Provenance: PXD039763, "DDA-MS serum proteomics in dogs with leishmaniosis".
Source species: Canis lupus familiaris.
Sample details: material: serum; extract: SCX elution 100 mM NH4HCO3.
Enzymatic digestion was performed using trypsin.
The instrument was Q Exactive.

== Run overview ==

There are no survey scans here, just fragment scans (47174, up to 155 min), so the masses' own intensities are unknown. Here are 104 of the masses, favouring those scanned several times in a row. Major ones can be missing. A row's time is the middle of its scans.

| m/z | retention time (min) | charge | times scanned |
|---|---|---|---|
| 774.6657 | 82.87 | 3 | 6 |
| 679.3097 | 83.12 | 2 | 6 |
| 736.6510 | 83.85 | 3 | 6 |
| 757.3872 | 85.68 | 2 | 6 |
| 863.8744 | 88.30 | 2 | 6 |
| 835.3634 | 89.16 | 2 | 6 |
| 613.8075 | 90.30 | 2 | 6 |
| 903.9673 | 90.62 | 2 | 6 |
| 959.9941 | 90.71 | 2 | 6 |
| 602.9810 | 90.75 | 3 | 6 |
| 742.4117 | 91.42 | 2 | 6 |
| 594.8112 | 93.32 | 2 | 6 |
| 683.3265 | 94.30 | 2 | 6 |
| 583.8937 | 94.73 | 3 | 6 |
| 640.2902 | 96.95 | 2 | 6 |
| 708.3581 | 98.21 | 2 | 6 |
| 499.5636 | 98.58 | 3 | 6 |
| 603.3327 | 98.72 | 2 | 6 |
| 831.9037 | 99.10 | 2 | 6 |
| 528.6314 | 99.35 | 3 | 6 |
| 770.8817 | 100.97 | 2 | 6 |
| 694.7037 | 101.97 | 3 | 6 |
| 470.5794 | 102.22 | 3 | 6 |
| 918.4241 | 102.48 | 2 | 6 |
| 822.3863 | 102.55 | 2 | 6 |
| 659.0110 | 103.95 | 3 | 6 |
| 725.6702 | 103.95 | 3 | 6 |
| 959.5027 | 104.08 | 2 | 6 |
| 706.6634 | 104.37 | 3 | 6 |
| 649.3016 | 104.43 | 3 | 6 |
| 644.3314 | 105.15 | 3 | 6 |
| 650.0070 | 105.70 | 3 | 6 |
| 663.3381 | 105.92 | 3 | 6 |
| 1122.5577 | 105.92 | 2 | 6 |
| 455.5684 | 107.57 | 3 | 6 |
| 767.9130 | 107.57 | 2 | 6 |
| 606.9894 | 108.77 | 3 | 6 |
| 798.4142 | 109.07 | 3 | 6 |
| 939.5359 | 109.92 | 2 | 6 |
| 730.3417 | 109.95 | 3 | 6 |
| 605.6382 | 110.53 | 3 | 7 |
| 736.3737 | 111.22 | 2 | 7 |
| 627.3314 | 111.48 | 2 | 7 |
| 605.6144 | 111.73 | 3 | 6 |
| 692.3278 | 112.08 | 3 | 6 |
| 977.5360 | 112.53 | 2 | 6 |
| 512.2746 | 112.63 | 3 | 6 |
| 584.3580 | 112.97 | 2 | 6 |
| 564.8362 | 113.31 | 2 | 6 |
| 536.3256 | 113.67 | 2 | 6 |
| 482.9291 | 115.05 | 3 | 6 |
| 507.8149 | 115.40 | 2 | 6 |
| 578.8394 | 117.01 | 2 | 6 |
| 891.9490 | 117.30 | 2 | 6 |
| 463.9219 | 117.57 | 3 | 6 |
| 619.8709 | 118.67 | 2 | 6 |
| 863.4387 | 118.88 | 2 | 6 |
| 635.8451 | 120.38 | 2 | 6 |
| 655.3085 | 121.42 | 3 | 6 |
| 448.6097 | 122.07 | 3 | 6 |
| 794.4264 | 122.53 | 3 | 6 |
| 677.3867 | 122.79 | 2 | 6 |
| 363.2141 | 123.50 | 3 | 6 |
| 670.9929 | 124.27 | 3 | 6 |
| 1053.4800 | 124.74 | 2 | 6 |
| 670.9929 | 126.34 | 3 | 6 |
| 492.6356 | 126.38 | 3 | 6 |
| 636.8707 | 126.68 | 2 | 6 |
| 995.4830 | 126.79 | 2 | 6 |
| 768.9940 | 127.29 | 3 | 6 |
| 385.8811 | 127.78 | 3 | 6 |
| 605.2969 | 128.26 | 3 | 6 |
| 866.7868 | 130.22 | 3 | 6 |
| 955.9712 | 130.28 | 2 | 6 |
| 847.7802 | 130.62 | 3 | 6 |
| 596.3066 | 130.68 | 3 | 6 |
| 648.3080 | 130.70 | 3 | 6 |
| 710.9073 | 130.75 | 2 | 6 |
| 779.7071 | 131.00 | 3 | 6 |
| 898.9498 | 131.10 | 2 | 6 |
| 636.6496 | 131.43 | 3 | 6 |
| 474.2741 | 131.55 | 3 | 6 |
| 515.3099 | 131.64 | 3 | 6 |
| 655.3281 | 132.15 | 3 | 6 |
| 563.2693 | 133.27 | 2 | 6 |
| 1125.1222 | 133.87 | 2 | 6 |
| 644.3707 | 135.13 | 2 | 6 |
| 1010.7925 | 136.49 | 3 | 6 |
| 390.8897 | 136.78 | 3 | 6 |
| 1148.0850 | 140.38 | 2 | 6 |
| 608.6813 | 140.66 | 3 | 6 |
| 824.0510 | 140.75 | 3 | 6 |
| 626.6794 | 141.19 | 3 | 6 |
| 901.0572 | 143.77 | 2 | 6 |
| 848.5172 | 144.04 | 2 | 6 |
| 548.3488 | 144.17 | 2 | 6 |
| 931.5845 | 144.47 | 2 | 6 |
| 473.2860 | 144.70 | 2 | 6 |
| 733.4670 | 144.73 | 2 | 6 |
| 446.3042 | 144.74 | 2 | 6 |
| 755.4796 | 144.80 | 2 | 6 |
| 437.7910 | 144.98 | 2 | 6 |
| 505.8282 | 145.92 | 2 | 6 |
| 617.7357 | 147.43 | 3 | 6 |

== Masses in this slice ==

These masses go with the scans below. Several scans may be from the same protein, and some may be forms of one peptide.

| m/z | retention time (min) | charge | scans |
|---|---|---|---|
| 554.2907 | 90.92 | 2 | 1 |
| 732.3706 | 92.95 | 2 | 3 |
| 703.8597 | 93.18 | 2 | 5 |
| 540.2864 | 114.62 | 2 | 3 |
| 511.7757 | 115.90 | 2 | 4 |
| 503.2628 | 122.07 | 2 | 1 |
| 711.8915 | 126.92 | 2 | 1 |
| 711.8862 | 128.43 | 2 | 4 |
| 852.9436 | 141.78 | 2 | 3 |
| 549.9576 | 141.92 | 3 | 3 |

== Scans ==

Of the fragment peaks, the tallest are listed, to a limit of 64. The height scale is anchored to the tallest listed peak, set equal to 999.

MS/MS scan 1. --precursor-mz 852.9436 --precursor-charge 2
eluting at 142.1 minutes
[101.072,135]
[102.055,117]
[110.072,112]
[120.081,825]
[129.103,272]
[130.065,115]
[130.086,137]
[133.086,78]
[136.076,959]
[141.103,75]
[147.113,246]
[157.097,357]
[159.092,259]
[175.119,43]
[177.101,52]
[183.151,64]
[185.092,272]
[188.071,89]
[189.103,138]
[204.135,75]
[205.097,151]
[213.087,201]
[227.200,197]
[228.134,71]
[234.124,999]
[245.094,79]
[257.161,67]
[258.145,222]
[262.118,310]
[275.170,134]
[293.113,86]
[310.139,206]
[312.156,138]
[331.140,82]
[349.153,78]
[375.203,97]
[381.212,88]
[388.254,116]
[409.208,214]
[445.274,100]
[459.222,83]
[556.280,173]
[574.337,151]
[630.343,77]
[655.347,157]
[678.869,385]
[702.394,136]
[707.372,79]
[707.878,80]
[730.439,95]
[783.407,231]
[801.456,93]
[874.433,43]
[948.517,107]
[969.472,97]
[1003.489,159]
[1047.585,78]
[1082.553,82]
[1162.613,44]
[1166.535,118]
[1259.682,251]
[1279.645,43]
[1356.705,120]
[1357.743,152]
Peptide call: [Carbamidomethyl]-GFSPPDVFVQWLQK
Probability: 65%
Peaks accounted for: 147.113 y1; 275.170 y2; 388.254 y3; 574.337 y4; 702.394 y5; 801.456 y6; 948.517 y7; 1047.585 y8; 1162.613 y9; 1259.682 y10; 630.343 y10^2+; 1356.705 y11; 678.869 y11^2+; 262.118 b2; 349.153 b3; 1003.489 b9; 129.103 y1-18; 130.086 y1-17; 257.161 y2-18; 258.145 y2-17; 331.140 b3-18; 234.124 a2; 157.097 internal-SP-28; 185.092 internal-SP; 213.087 internal-PD; 228.134 internal-VQ; 310.139 internal-PPD; 312.156 internal-PDV; 375.203 internal-FVQ; 409.208 internal-PPDV; 459.222 internal-PDVF; 556.280 internal-PPDVF; 655.347 internal-PPDVFV; 101.072 Imm-Q; 120.081 Imm-F; 159.092 Imm-W

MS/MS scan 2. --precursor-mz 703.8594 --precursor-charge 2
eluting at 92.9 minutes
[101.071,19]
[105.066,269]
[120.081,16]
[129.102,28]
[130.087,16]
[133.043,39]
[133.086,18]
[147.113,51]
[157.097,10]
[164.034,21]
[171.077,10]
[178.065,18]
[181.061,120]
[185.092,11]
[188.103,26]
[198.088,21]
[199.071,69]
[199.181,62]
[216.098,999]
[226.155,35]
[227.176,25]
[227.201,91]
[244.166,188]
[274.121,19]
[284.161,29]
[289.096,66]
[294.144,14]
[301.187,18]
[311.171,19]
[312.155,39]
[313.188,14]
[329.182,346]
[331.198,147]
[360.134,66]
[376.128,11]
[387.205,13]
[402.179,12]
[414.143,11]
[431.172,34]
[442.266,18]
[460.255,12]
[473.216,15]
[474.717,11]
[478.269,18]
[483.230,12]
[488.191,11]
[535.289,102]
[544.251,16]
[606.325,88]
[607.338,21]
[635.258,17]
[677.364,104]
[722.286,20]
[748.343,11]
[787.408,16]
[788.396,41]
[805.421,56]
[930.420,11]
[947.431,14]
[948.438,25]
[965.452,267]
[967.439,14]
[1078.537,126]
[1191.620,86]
Peptide call: SQLIC[Carbamidomethyl]QAAGFSPK
Probability: 99%
Peaks accounted for: 147.113 y1; 244.166 y2; 331.198 y3; 478.269 y4; 535.289 y5; 606.325 y6; 677.364 y7; 805.421 y8; 965.452 y9; 483.230 y9^2+; 1078.537 y10; 1191.620 y11; 216.098 b2; 329.182 b3; 442.266 b4; 129.102 y1-18; 130.087 y1-17; 226.155 y2-18; 313.188 y3-18; 460.255 y4-18; 787.408 y8-18; 788.396 y8-17; 474.717 y9-17^2+; 198.088 b2-18; 199.071 b2-17; 311.171 b3-18; 312.155 b3-17; 188.103 a2; 301.187 a3; 157.097 internal-SP-28; 185.092 internal-SP; 199.181 internal-LI-28; 227.176 internal-LI; 274.121 internal-IC[Carbamidomethyl]; 289.096 internal-C[Carbamidomethyl]Q; 360.134 internal-C[Carbamidomethyl]QA; 387.205 internal-LIC[Carbamidomethyl]; 402.179 internal-IC[Carbamidomethyl]Q; 431.172 internal-C[Carbamidomethyl]QAA; 473.216 internal-IC[Carbamidomethyl]QA; 101.071 Imm-Q; 120.081 Imm-F; 133.043 Imm-C(cam)

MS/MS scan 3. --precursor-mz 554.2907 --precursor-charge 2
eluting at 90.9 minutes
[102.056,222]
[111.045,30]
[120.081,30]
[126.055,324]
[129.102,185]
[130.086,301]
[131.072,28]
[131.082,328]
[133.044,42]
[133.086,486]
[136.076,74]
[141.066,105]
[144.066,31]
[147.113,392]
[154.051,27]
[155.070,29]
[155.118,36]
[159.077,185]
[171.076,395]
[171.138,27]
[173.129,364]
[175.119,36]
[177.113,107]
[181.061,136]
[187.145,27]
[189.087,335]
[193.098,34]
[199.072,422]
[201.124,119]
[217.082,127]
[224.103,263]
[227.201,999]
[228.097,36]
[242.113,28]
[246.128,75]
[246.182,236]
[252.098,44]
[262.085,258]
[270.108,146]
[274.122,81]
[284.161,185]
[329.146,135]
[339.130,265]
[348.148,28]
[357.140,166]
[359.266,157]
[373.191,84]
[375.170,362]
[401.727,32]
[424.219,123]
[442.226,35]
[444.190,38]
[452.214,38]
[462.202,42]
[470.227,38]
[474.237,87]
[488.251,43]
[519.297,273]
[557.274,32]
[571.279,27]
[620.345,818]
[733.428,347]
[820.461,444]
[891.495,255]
Peptide call: ESASLTC[Carbamidomethyl]LVK
Probability: 99%
Peaks accounted for: 147.113 y1; 246.182 y2; 359.266 y3; 519.297 y4; 620.345 y5; 733.428 y6; 820.461 y7; 891.495 y8; 217.082 b2; 129.102 y1-18; 130.086 y1-17; 401.727 y7-18^2+; 199.072 b2-18; 270.108 b3-18; 357.140 b4-18; 470.227 b5-18; 102.056 a1; 189.087 a2; 131.082 internal-SA-28; 141.066 internal-SA-18; 159.077 internal-SA; 173.129 internal-SL-28; 201.124 internal-SL; 246.128 internal-C[Carbamidomethyl]L-28; 262.085 internal-TC[Carbamidomethyl]; 274.122 internal-C[Carbamidomethyl]L; 373.191 internal-C[Carbamidomethyl]LV; 375.170 internal-LTC[Carbamidomethyl]; 462.202 internal-SLTC[Carbamidomethyl]; 474.237 internal-TC[Carbamidomethyl]LV; 488.251 internal-LTC[Carbamidomethyl]L; 133.044 Imm-C(cam)

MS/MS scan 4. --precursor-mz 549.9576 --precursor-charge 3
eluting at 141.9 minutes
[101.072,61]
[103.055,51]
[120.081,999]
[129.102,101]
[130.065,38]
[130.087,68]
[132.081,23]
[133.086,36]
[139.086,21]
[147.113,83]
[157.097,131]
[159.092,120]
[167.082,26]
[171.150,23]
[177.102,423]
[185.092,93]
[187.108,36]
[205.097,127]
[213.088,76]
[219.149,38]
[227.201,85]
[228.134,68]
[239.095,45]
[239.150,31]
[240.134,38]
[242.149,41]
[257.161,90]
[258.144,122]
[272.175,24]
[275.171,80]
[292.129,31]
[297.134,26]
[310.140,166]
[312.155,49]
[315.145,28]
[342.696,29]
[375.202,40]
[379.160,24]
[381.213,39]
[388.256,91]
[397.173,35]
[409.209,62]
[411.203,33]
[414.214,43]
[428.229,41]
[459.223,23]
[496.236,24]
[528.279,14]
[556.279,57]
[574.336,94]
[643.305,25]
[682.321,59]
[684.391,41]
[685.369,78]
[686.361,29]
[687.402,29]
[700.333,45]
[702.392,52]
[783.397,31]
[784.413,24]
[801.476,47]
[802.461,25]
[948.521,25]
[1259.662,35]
Peptide call: GFSPPDVFVQWLQK
Probability: 99%
Peaks accounted for: 147.113 y1; 275.171 y2; 388.256 y3; 574.336 y4; 702.392 y5; 948.521 y7; 1259.662 y10; 205.097 b2; 292.129 b3; 700.333 b7; 129.102 y1-18; 130.087 y1-17; 257.161 y2-18; 258.144 y2-17; 685.369 y5-17; 682.321 b7-18; 177.102 a2; 157.097 internal-SP-28; 167.082 internal-SP-18; 185.092 internal-SP; 213.088 internal-PD; 228.134 internal-VQ; 242.149 internal-LQ; 310.140 internal-PPD; 312.155 internal-PDV; 315.145 internal-QW; 375.202 internal-FVQ; 397.173 internal-SPPD; 409.209 internal-PPDV; 414.214 internal-VQW; 428.229 internal-QWL; 459.223 internal-PDVF; 556.279 internal-PPDVF; 101.072 Imm-Q; 120.081 Imm-F; 159.092 Imm-W

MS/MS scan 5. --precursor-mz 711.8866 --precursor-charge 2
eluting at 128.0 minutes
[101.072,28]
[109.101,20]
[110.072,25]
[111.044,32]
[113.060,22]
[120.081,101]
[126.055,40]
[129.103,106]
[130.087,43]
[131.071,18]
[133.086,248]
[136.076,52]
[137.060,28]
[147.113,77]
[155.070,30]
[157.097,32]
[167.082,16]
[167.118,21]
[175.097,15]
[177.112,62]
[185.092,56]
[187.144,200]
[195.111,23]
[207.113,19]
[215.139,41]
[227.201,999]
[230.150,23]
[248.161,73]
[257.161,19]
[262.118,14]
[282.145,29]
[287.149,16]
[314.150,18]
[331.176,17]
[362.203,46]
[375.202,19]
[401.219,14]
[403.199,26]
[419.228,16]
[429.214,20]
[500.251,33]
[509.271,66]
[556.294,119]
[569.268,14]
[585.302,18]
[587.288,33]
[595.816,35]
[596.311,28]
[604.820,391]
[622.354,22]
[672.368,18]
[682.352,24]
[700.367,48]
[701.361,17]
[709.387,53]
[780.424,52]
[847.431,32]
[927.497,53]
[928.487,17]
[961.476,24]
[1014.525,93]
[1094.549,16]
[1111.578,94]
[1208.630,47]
Peptide call: TIPPSFASIFNTK
Probability: 99%
Peaks accounted for: 147.113 y1; 248.161 y2; 362.203 y3; 509.271 y4; 622.354 y5; 709.387 y6; 780.424 y7; 927.497 y8; 1014.525 y9; 1111.578 y10; 556.294 y10^2+; 1208.630 y11; 604.820 y11^2+; 215.139 b2; 129.103 y1-18; 130.087 y1-17; 230.150 y2-18; 1094.549 y10-17; 595.816 y11-18^2+; 596.311 y11-17^2+; 187.144 a2; 157.097 internal-PS-28; 167.082 internal-PS-18; 167.118 internal-PP-28; 185.092 internal-PS; 195.111 internal-PP; 262.118 internal-FN; 282.145 internal-PPS; 375.202 internal-IFN; 403.199 internal-PSFA; 419.228 internal-FASI; 429.214 internal-PPSF; 500.251 internal-PPSFA; 120.081 Imm-F

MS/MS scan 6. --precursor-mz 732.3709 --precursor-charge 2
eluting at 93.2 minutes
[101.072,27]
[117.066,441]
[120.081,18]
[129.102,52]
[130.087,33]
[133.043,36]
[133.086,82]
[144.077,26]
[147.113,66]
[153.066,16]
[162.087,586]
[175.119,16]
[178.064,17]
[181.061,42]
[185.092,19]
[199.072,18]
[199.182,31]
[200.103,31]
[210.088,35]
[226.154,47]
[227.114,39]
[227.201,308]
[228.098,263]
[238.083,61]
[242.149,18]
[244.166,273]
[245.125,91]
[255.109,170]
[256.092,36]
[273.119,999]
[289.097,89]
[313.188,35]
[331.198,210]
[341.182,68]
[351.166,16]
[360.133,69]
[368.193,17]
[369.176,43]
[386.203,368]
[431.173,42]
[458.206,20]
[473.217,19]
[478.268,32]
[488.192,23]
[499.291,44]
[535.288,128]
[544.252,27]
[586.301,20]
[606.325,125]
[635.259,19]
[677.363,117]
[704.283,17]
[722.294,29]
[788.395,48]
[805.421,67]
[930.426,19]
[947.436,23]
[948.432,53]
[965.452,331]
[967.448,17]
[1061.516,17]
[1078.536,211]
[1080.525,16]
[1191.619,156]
Against scan 2, the neutral mass is about 57.02 Da heavier. Recurring here: that scan's y4, y5, y6, y7, y8, y9, y10 and y11. Shifted by that mass: scan 2's b2 to 273.119, b3 to 386.203, b4 to 499.291.
Peptide call: [Carbamidomethyl]-SQLIC[Carbamidomethyl]QAAGFSPK
Probability: 70%
Peaks accounted for: 147.113 y1; 244.166 y2; 331.198 y3; 478.268 y4; 535.288 y5; 606.325 y6; 677.363 y7; 805.421 y8; 965.452 y9; 1078.536 y10; 1191.619 y11; 273.119 b2; 386.203 b3; 499.291 b4; 129.102 y1-18; 130.087 y1-17; 226.154 y2-18; 313.188 y3-18; 788.395 y8-17; 947.436 y9-18; 948.432 y9-17; 1061.516 y10-17; 255.109 b2-18; 256.092 b2-17; 368.193 b3-18; 369.176 b3-17; 117.066 a1; 245.125 a2; 185.092 internal-SP; 200.103 internal-QA; 242.149 internal-QL; 289.097 internal-C[Carbamidomethyl]Q; 360.133 internal-C[Carbamidomethyl]QA; 431.173 internal-C[Carbamidomethyl]QAA; 473.217 internal-IC[Carbamidomethyl]QA; 101.072 Imm-Q; 120.081 Imm-F; 133.043 Imm-C(cam)

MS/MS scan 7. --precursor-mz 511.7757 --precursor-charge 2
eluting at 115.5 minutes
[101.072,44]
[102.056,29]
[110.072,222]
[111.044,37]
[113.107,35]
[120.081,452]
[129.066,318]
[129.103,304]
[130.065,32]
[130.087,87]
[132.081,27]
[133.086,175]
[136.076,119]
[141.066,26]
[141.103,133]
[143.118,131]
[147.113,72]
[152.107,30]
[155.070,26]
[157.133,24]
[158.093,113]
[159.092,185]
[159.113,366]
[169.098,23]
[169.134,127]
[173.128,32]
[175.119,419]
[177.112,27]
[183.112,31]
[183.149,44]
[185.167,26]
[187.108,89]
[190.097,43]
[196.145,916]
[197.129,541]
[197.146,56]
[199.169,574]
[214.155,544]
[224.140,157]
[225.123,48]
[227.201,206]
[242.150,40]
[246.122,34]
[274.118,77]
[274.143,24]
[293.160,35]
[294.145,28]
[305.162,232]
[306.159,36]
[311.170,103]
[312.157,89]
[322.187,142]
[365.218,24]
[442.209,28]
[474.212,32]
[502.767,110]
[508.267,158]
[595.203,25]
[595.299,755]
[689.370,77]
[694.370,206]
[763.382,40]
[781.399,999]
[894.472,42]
Peptide call: QISVSWFR
Probability: 99%
Peaks accounted for: 175.119 y1; 322.187 y2; 508.267 y3; 595.299 y4; 694.370 y5; 781.399 y6; 242.150 b2; 158.093 y1-17; 305.162 y2-17; 763.382 y6-18; 224.140 b2-18; 225.123 b2-17; 311.170 b3-18; 312.157 b3-17; 101.072 a1; 214.155 a2; 502.767 precursor-18^2+; 159.113 internal-SV-28; 169.098 internal-SV-18; 187.108 internal-SV; 246.122 internal-SW-28; 274.118 internal-SW; 120.081 Imm-F; 159.092 Imm-W

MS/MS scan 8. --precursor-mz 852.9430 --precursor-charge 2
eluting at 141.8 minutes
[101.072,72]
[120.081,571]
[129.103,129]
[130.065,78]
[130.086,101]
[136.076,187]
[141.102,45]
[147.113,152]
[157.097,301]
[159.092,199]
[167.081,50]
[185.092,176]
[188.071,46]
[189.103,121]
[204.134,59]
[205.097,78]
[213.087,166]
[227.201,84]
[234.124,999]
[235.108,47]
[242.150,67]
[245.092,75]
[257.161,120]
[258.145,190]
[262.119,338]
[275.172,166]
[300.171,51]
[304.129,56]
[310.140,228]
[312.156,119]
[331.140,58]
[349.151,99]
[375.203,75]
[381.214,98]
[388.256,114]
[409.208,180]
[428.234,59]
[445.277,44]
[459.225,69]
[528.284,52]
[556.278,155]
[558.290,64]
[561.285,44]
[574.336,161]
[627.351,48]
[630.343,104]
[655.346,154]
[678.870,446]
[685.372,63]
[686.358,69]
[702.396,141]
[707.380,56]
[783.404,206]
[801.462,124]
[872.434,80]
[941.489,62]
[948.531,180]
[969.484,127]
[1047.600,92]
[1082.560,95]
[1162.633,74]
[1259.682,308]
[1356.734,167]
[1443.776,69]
Compared with scan 4, the neutral mass is about 57.02 Da heavier. Shared peaks include that scan's y1, y2, y3, y4, y5, y7 and y10. Shifted by that mass: that scan's b2 to 262.119, b3 to 349.151.
Peptide call: [Carbamidomethyl]-GFSPPDVFVQWLQK
Probability: 65%
Peaks accounted for: 147.113 y1; 275.172 y2; 388.256 y3; 574.336 y4; 702.396 y5; 801.462 y6; 948.531 y7; 1047.600 y8; 1162.633 y9; 1259.682 y10; 630.343 y10^2+; 1356.734 y11; 678.870 y11^2+; 1443.776 y12; 262.119 b2; 349.151 b3; 129.103 y1-18; 130.086 y1-17; 257.161 y2-18; 258.145 y2-17; 685.372 y5-17; 331.140 b3-18; 234.124 a2; 157.097 internal-SP-28; 167.081 internal-SP-18; 185.092 internal-SP; 213.087 internal-PD; 235.108 internal-FS; 242.150 internal-LQ; 300.171 internal-WL; 310.140 internal-PPD; 312.156 internal-PDV; 375.203 internal-FVQ; 409.208 internal-PPDV; 459.225 internal-PDVF; 556.278 internal-PPDVF; 558.290 internal-PDVFV; 561.285 internal-FVQW; 655.346 internal-PPDVFV; 101.072 Imm-Q; 120.081 Imm-F; 159.092 Imm-W

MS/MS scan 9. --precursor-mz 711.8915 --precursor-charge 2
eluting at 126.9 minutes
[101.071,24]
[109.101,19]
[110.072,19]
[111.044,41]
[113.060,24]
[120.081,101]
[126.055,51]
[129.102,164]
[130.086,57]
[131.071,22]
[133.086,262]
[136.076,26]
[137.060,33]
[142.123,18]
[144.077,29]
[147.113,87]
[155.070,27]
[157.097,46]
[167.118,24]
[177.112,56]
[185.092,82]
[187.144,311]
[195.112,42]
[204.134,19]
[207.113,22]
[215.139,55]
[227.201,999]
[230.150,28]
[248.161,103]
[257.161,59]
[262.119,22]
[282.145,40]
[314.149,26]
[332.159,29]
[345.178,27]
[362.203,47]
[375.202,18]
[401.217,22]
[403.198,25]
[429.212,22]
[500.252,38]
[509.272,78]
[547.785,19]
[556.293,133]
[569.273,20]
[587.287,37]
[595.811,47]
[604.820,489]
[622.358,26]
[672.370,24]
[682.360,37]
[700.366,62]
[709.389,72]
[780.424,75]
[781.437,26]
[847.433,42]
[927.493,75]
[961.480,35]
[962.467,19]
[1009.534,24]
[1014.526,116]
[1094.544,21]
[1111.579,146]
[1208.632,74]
The same precursor as scan 5. Recurring here: that scan's y6, y7, y8, y9, y10, y10^2+, y11 and y11^2+.
Peptide call: TIPPSFASIFNTK
Probability: 90%
Peaks accounted for: 147.113 y1; 248.161 y2; 362.203 y3; 509.272 y4; 622.358 y5; 709.389 y6; 780.424 y7; 927.493 y8; 1014.526 y9; 1111.579 y10; 556.293 y10^2+; 1208.632 y11; 604.820 y11^2+; 215.139 b2; 129.102 y1-18; 130.086 y1-17; 230.150 y2-18; 345.178 y3-17; 1094.544 y10-17; 547.785 y10-17^2+; 595.811 y11-18^2+; 187.144 a2; 157.097 internal-PS-28; 167.118 internal-PP-28; 185.092 internal-PS; 195.112 internal-PP; 262.119 internal-FN; 282.145 internal-PPS; 314.149 internal-PSF-18; 332.159 internal-PSF; 375.202 internal-IFN; 403.198 internal-PSFA; 429.212 internal-PPSF; 500.252 internal-PPSFA; 587.287 internal-PPSFAS; 120.081 Imm-F

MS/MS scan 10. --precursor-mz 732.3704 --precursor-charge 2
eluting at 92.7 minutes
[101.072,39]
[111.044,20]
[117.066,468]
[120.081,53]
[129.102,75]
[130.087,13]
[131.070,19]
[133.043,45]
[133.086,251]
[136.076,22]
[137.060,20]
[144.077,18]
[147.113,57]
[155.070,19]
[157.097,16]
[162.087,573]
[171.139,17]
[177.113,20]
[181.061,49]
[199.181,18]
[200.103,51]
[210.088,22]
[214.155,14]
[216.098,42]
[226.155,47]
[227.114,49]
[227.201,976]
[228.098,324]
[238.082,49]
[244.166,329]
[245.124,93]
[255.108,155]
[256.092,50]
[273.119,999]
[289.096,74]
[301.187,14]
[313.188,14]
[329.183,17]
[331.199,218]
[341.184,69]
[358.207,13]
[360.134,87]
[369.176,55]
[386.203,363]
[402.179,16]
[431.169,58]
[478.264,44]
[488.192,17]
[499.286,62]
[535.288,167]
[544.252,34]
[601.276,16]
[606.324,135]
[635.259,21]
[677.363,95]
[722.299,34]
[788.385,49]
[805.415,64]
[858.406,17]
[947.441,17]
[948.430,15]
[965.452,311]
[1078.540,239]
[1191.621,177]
Against scan 2, the neutral mass is about 57.02 Da heavier. Recurring here: scan 2's y4, y5, y6, y7, y8, y9, y10 and y11. Shifted by that mass: that scan's b2 to 273.119, b3 to 386.203, b4 to 499.286.
Peptide call: [Carbamidomethyl]-SQLIC[Carbamidomethyl]QAAGFSPK
Probability: 70%
Peaks accounted for: 147.113 y1; 244.166 y2; 331.199 y3; 478.264 y4; 535.288 y5; 606.324 y6; 677.363 y7; 805.415 y8; 965.452 y9; 1078.540 y10; 1191.621 y11; 273.119 b2; 386.203 b3; 499.286 b4; 858.406 b7; 129.102 y1-18; 130.087 y1-17; 226.155 y2-18; 313.188 y3-18; 788.385 y8-17; 947.441 y9-18; 948.430 y9-17; 255.108 b2-18; 256.092 b2-17; 369.176 b3-17; 117.066 a1; 245.124 a2; 358.207 a3; 200.103 internal-QA; 289.096 internal-C[Carbamidomethyl]Q; 360.134 internal-C[Carbamidomethyl]QA; 402.179 internal-IC[Carbamidomethyl]Q; 431.169 internal-C[Carbamidomethyl]QAA; 101.072 Imm-Q; 120.081 Imm-F; 133.043 Imm-C(cam)

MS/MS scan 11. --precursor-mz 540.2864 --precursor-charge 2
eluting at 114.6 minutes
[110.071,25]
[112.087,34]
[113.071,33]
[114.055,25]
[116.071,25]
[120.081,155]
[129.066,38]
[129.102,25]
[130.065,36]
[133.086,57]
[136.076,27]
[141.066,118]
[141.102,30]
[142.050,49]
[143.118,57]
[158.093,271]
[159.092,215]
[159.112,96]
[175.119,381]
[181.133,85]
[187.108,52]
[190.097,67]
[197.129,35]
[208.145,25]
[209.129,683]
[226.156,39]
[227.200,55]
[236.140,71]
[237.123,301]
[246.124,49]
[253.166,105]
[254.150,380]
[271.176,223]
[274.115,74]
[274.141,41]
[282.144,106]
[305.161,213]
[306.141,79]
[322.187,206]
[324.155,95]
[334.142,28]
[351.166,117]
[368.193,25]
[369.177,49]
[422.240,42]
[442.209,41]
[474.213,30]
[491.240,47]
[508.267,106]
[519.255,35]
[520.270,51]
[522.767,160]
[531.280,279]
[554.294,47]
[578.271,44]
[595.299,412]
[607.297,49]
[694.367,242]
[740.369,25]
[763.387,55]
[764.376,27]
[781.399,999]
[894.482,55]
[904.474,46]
Compared with scan 7, the neutral mass is about 57.02 Da heavier. The peaks in common include that scan's y1, y2, y3, y4, y5 and y6.
Peptide call: [Carbamidomethyl]-QISVSWFR
Probability: 85%
Peaks accounted for: 175.119 y1; 322.187 y2; 508.267 y3; 595.299 y4; 694.367 y5; 781.399 y6; 894.482 y7; 305.161 y2-17; 491.240 y3-17; 578.271 y4-17; 763.387 y6-18; 764.376 y6-17; 282.144 b2-17; 368.193 b3-18; 369.177 b3-17; 554.294 b5-18; 740.369 b6-18; 158.093 a1; 271.176 a2; 531.280 precursor-18^2+; 159.112 internal-SV-28; 187.108 internal-SV; 274.141 internal-SVS; 112.087 Imm-R-17; 120.081 Imm-F; 159.092 Imm-W

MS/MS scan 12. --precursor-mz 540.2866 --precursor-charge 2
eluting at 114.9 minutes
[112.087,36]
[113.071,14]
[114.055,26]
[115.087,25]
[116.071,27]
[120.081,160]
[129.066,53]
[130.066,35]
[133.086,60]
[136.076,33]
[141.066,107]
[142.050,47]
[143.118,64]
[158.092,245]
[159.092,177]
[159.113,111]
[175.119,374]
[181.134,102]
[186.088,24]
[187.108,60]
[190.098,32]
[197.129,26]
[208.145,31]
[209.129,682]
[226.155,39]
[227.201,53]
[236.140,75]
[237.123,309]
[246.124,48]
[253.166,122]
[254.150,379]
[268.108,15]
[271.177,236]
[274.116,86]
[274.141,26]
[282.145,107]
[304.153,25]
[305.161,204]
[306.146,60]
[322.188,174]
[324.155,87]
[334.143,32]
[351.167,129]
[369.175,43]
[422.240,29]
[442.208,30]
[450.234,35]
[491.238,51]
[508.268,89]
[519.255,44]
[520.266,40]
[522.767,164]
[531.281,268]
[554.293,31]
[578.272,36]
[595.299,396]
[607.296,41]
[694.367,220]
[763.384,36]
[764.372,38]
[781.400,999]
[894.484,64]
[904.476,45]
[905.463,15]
The same precursor as scan 11 and at about the same time. Recurring here: that scan's y1, y2, y3, y4, y5, y6 and y7.
Peptide call: [Carbamidomethyl]-QISVSWFR
Probability: 90%
Peaks accounted for: 175.119 y1; 322.188 y2; 508.268 y3; 595.299 y4; 694.367 y5; 781.400 y6; 894.484 y7; 186.088 b1; 305.161 y2-17; 491.238 y3-17; 578.272 y4-17; 763.384 y6-18; 764.372 y6-17; 282.145 b2-17; 369.175 b3-17; 554.293 b5-18; 158.092 a1; 271.177 a2; 531.281 precursor-18^2+; 159.113 internal-SV-28; 187.108 internal-SV; 246.124 internal-SW-28; 274.116 internal-SW; 274.141 internal-SVS; 112.087 Imm-R-17; 120.081 Imm-F; 159.092 Imm-W

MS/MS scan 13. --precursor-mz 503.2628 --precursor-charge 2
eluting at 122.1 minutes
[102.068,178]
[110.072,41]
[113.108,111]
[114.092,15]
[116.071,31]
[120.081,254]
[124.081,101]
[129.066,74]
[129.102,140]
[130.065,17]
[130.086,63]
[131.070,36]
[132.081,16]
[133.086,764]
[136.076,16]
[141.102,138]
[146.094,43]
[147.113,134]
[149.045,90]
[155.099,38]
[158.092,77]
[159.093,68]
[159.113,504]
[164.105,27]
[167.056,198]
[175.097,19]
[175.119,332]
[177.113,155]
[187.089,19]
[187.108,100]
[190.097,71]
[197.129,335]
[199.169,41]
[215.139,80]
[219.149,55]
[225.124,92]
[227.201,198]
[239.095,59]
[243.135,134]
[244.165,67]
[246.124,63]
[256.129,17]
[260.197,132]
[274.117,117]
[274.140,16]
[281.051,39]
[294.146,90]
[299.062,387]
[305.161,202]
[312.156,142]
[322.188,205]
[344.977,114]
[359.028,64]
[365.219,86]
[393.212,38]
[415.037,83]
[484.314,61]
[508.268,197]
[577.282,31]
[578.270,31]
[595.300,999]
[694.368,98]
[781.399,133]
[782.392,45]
Against scan 7, this peptide measures about 17.03 Da lighter. Shared peaks include scan 7's y1, y2, y3, y4, y5 and y6. Shifted by that mass: that scan's b2 to 225.124.
Peptide call: [Gln->pyro-Glu]-QISVSWFR
Probability: 99%
Peaks accounted for: 175.119 y1; 322.188 y2; 508.268 y3; 595.300 y4; 694.368 y5; 781.399 y6; 225.124 b2; 312.156 b3; 158.092 y1-17; 305.161 y2-17; 578.270 y4-17; 294.146 b3-18; 393.212 b4-18; 197.129 a2; 256.129 internal-SVS-18; 274.140 internal-SVS; 120.081 Imm-F; 159.093 Imm-W

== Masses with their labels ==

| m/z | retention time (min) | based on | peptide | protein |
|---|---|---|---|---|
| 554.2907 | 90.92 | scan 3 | ESASLTC[Carbamidomethyl]LVK | Ig-like domain-containing protein (A0A8C0Q5S7) |
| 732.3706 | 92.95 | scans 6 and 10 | [Carbamidomethyl]-SQLIC[Carbamidomethyl]QAAGFSPK (uncertain) | Ig-like domain-containing protein (A0A8C0Q5S7), if the peptide is right |
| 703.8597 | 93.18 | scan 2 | SQLIC[Carbamidomethyl]QAAGFSPK | Ig-like domain-containing protein (A0A8C0Q5S7) |
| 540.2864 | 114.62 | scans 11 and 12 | [Carbamidomethyl]-QISVSWFR | Ig-like domain-containing protein (A0A8C0Q5S7) |
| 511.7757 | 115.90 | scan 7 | QISVSWFR | Ig-like domain-containing protein (A0A8C0Q5S7) |
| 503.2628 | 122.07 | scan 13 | [Gln->pyro-Glu]-QISVSWFR | Ig-like domain-containing protein (A0A8C0Q5S7) |
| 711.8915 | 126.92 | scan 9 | TIPPSFASIFNTK | Ig-like domain-containing protein (A0A8C0Q5S7) |
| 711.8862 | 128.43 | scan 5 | TIPPSFASIFNTK | Ig-like domain-containing protein (A0A8C0Q5S7) |
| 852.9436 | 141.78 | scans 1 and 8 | [Carbamidomethyl]-GFSPPDVFVQWLQK (uncertain) | Ig-like domain-containing protein (A0A8C0Q5S7), if the peptide is right |
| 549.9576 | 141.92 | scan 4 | GFSPPDVFVQWLQK | Ig-like domain-containing protein (A0A8C0Q5S7) |

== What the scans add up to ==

- Scans 2, 3, 4, 5, 7, 9, 11, 12 and 13: 5 peptides of Ig-like domain-containing protein (A0A8C0Q5S7). These scans cover residues 108-128, 204-216 and 323-346 of its 485 residues. Scans 1, 6, 8 and 10 may belong here too.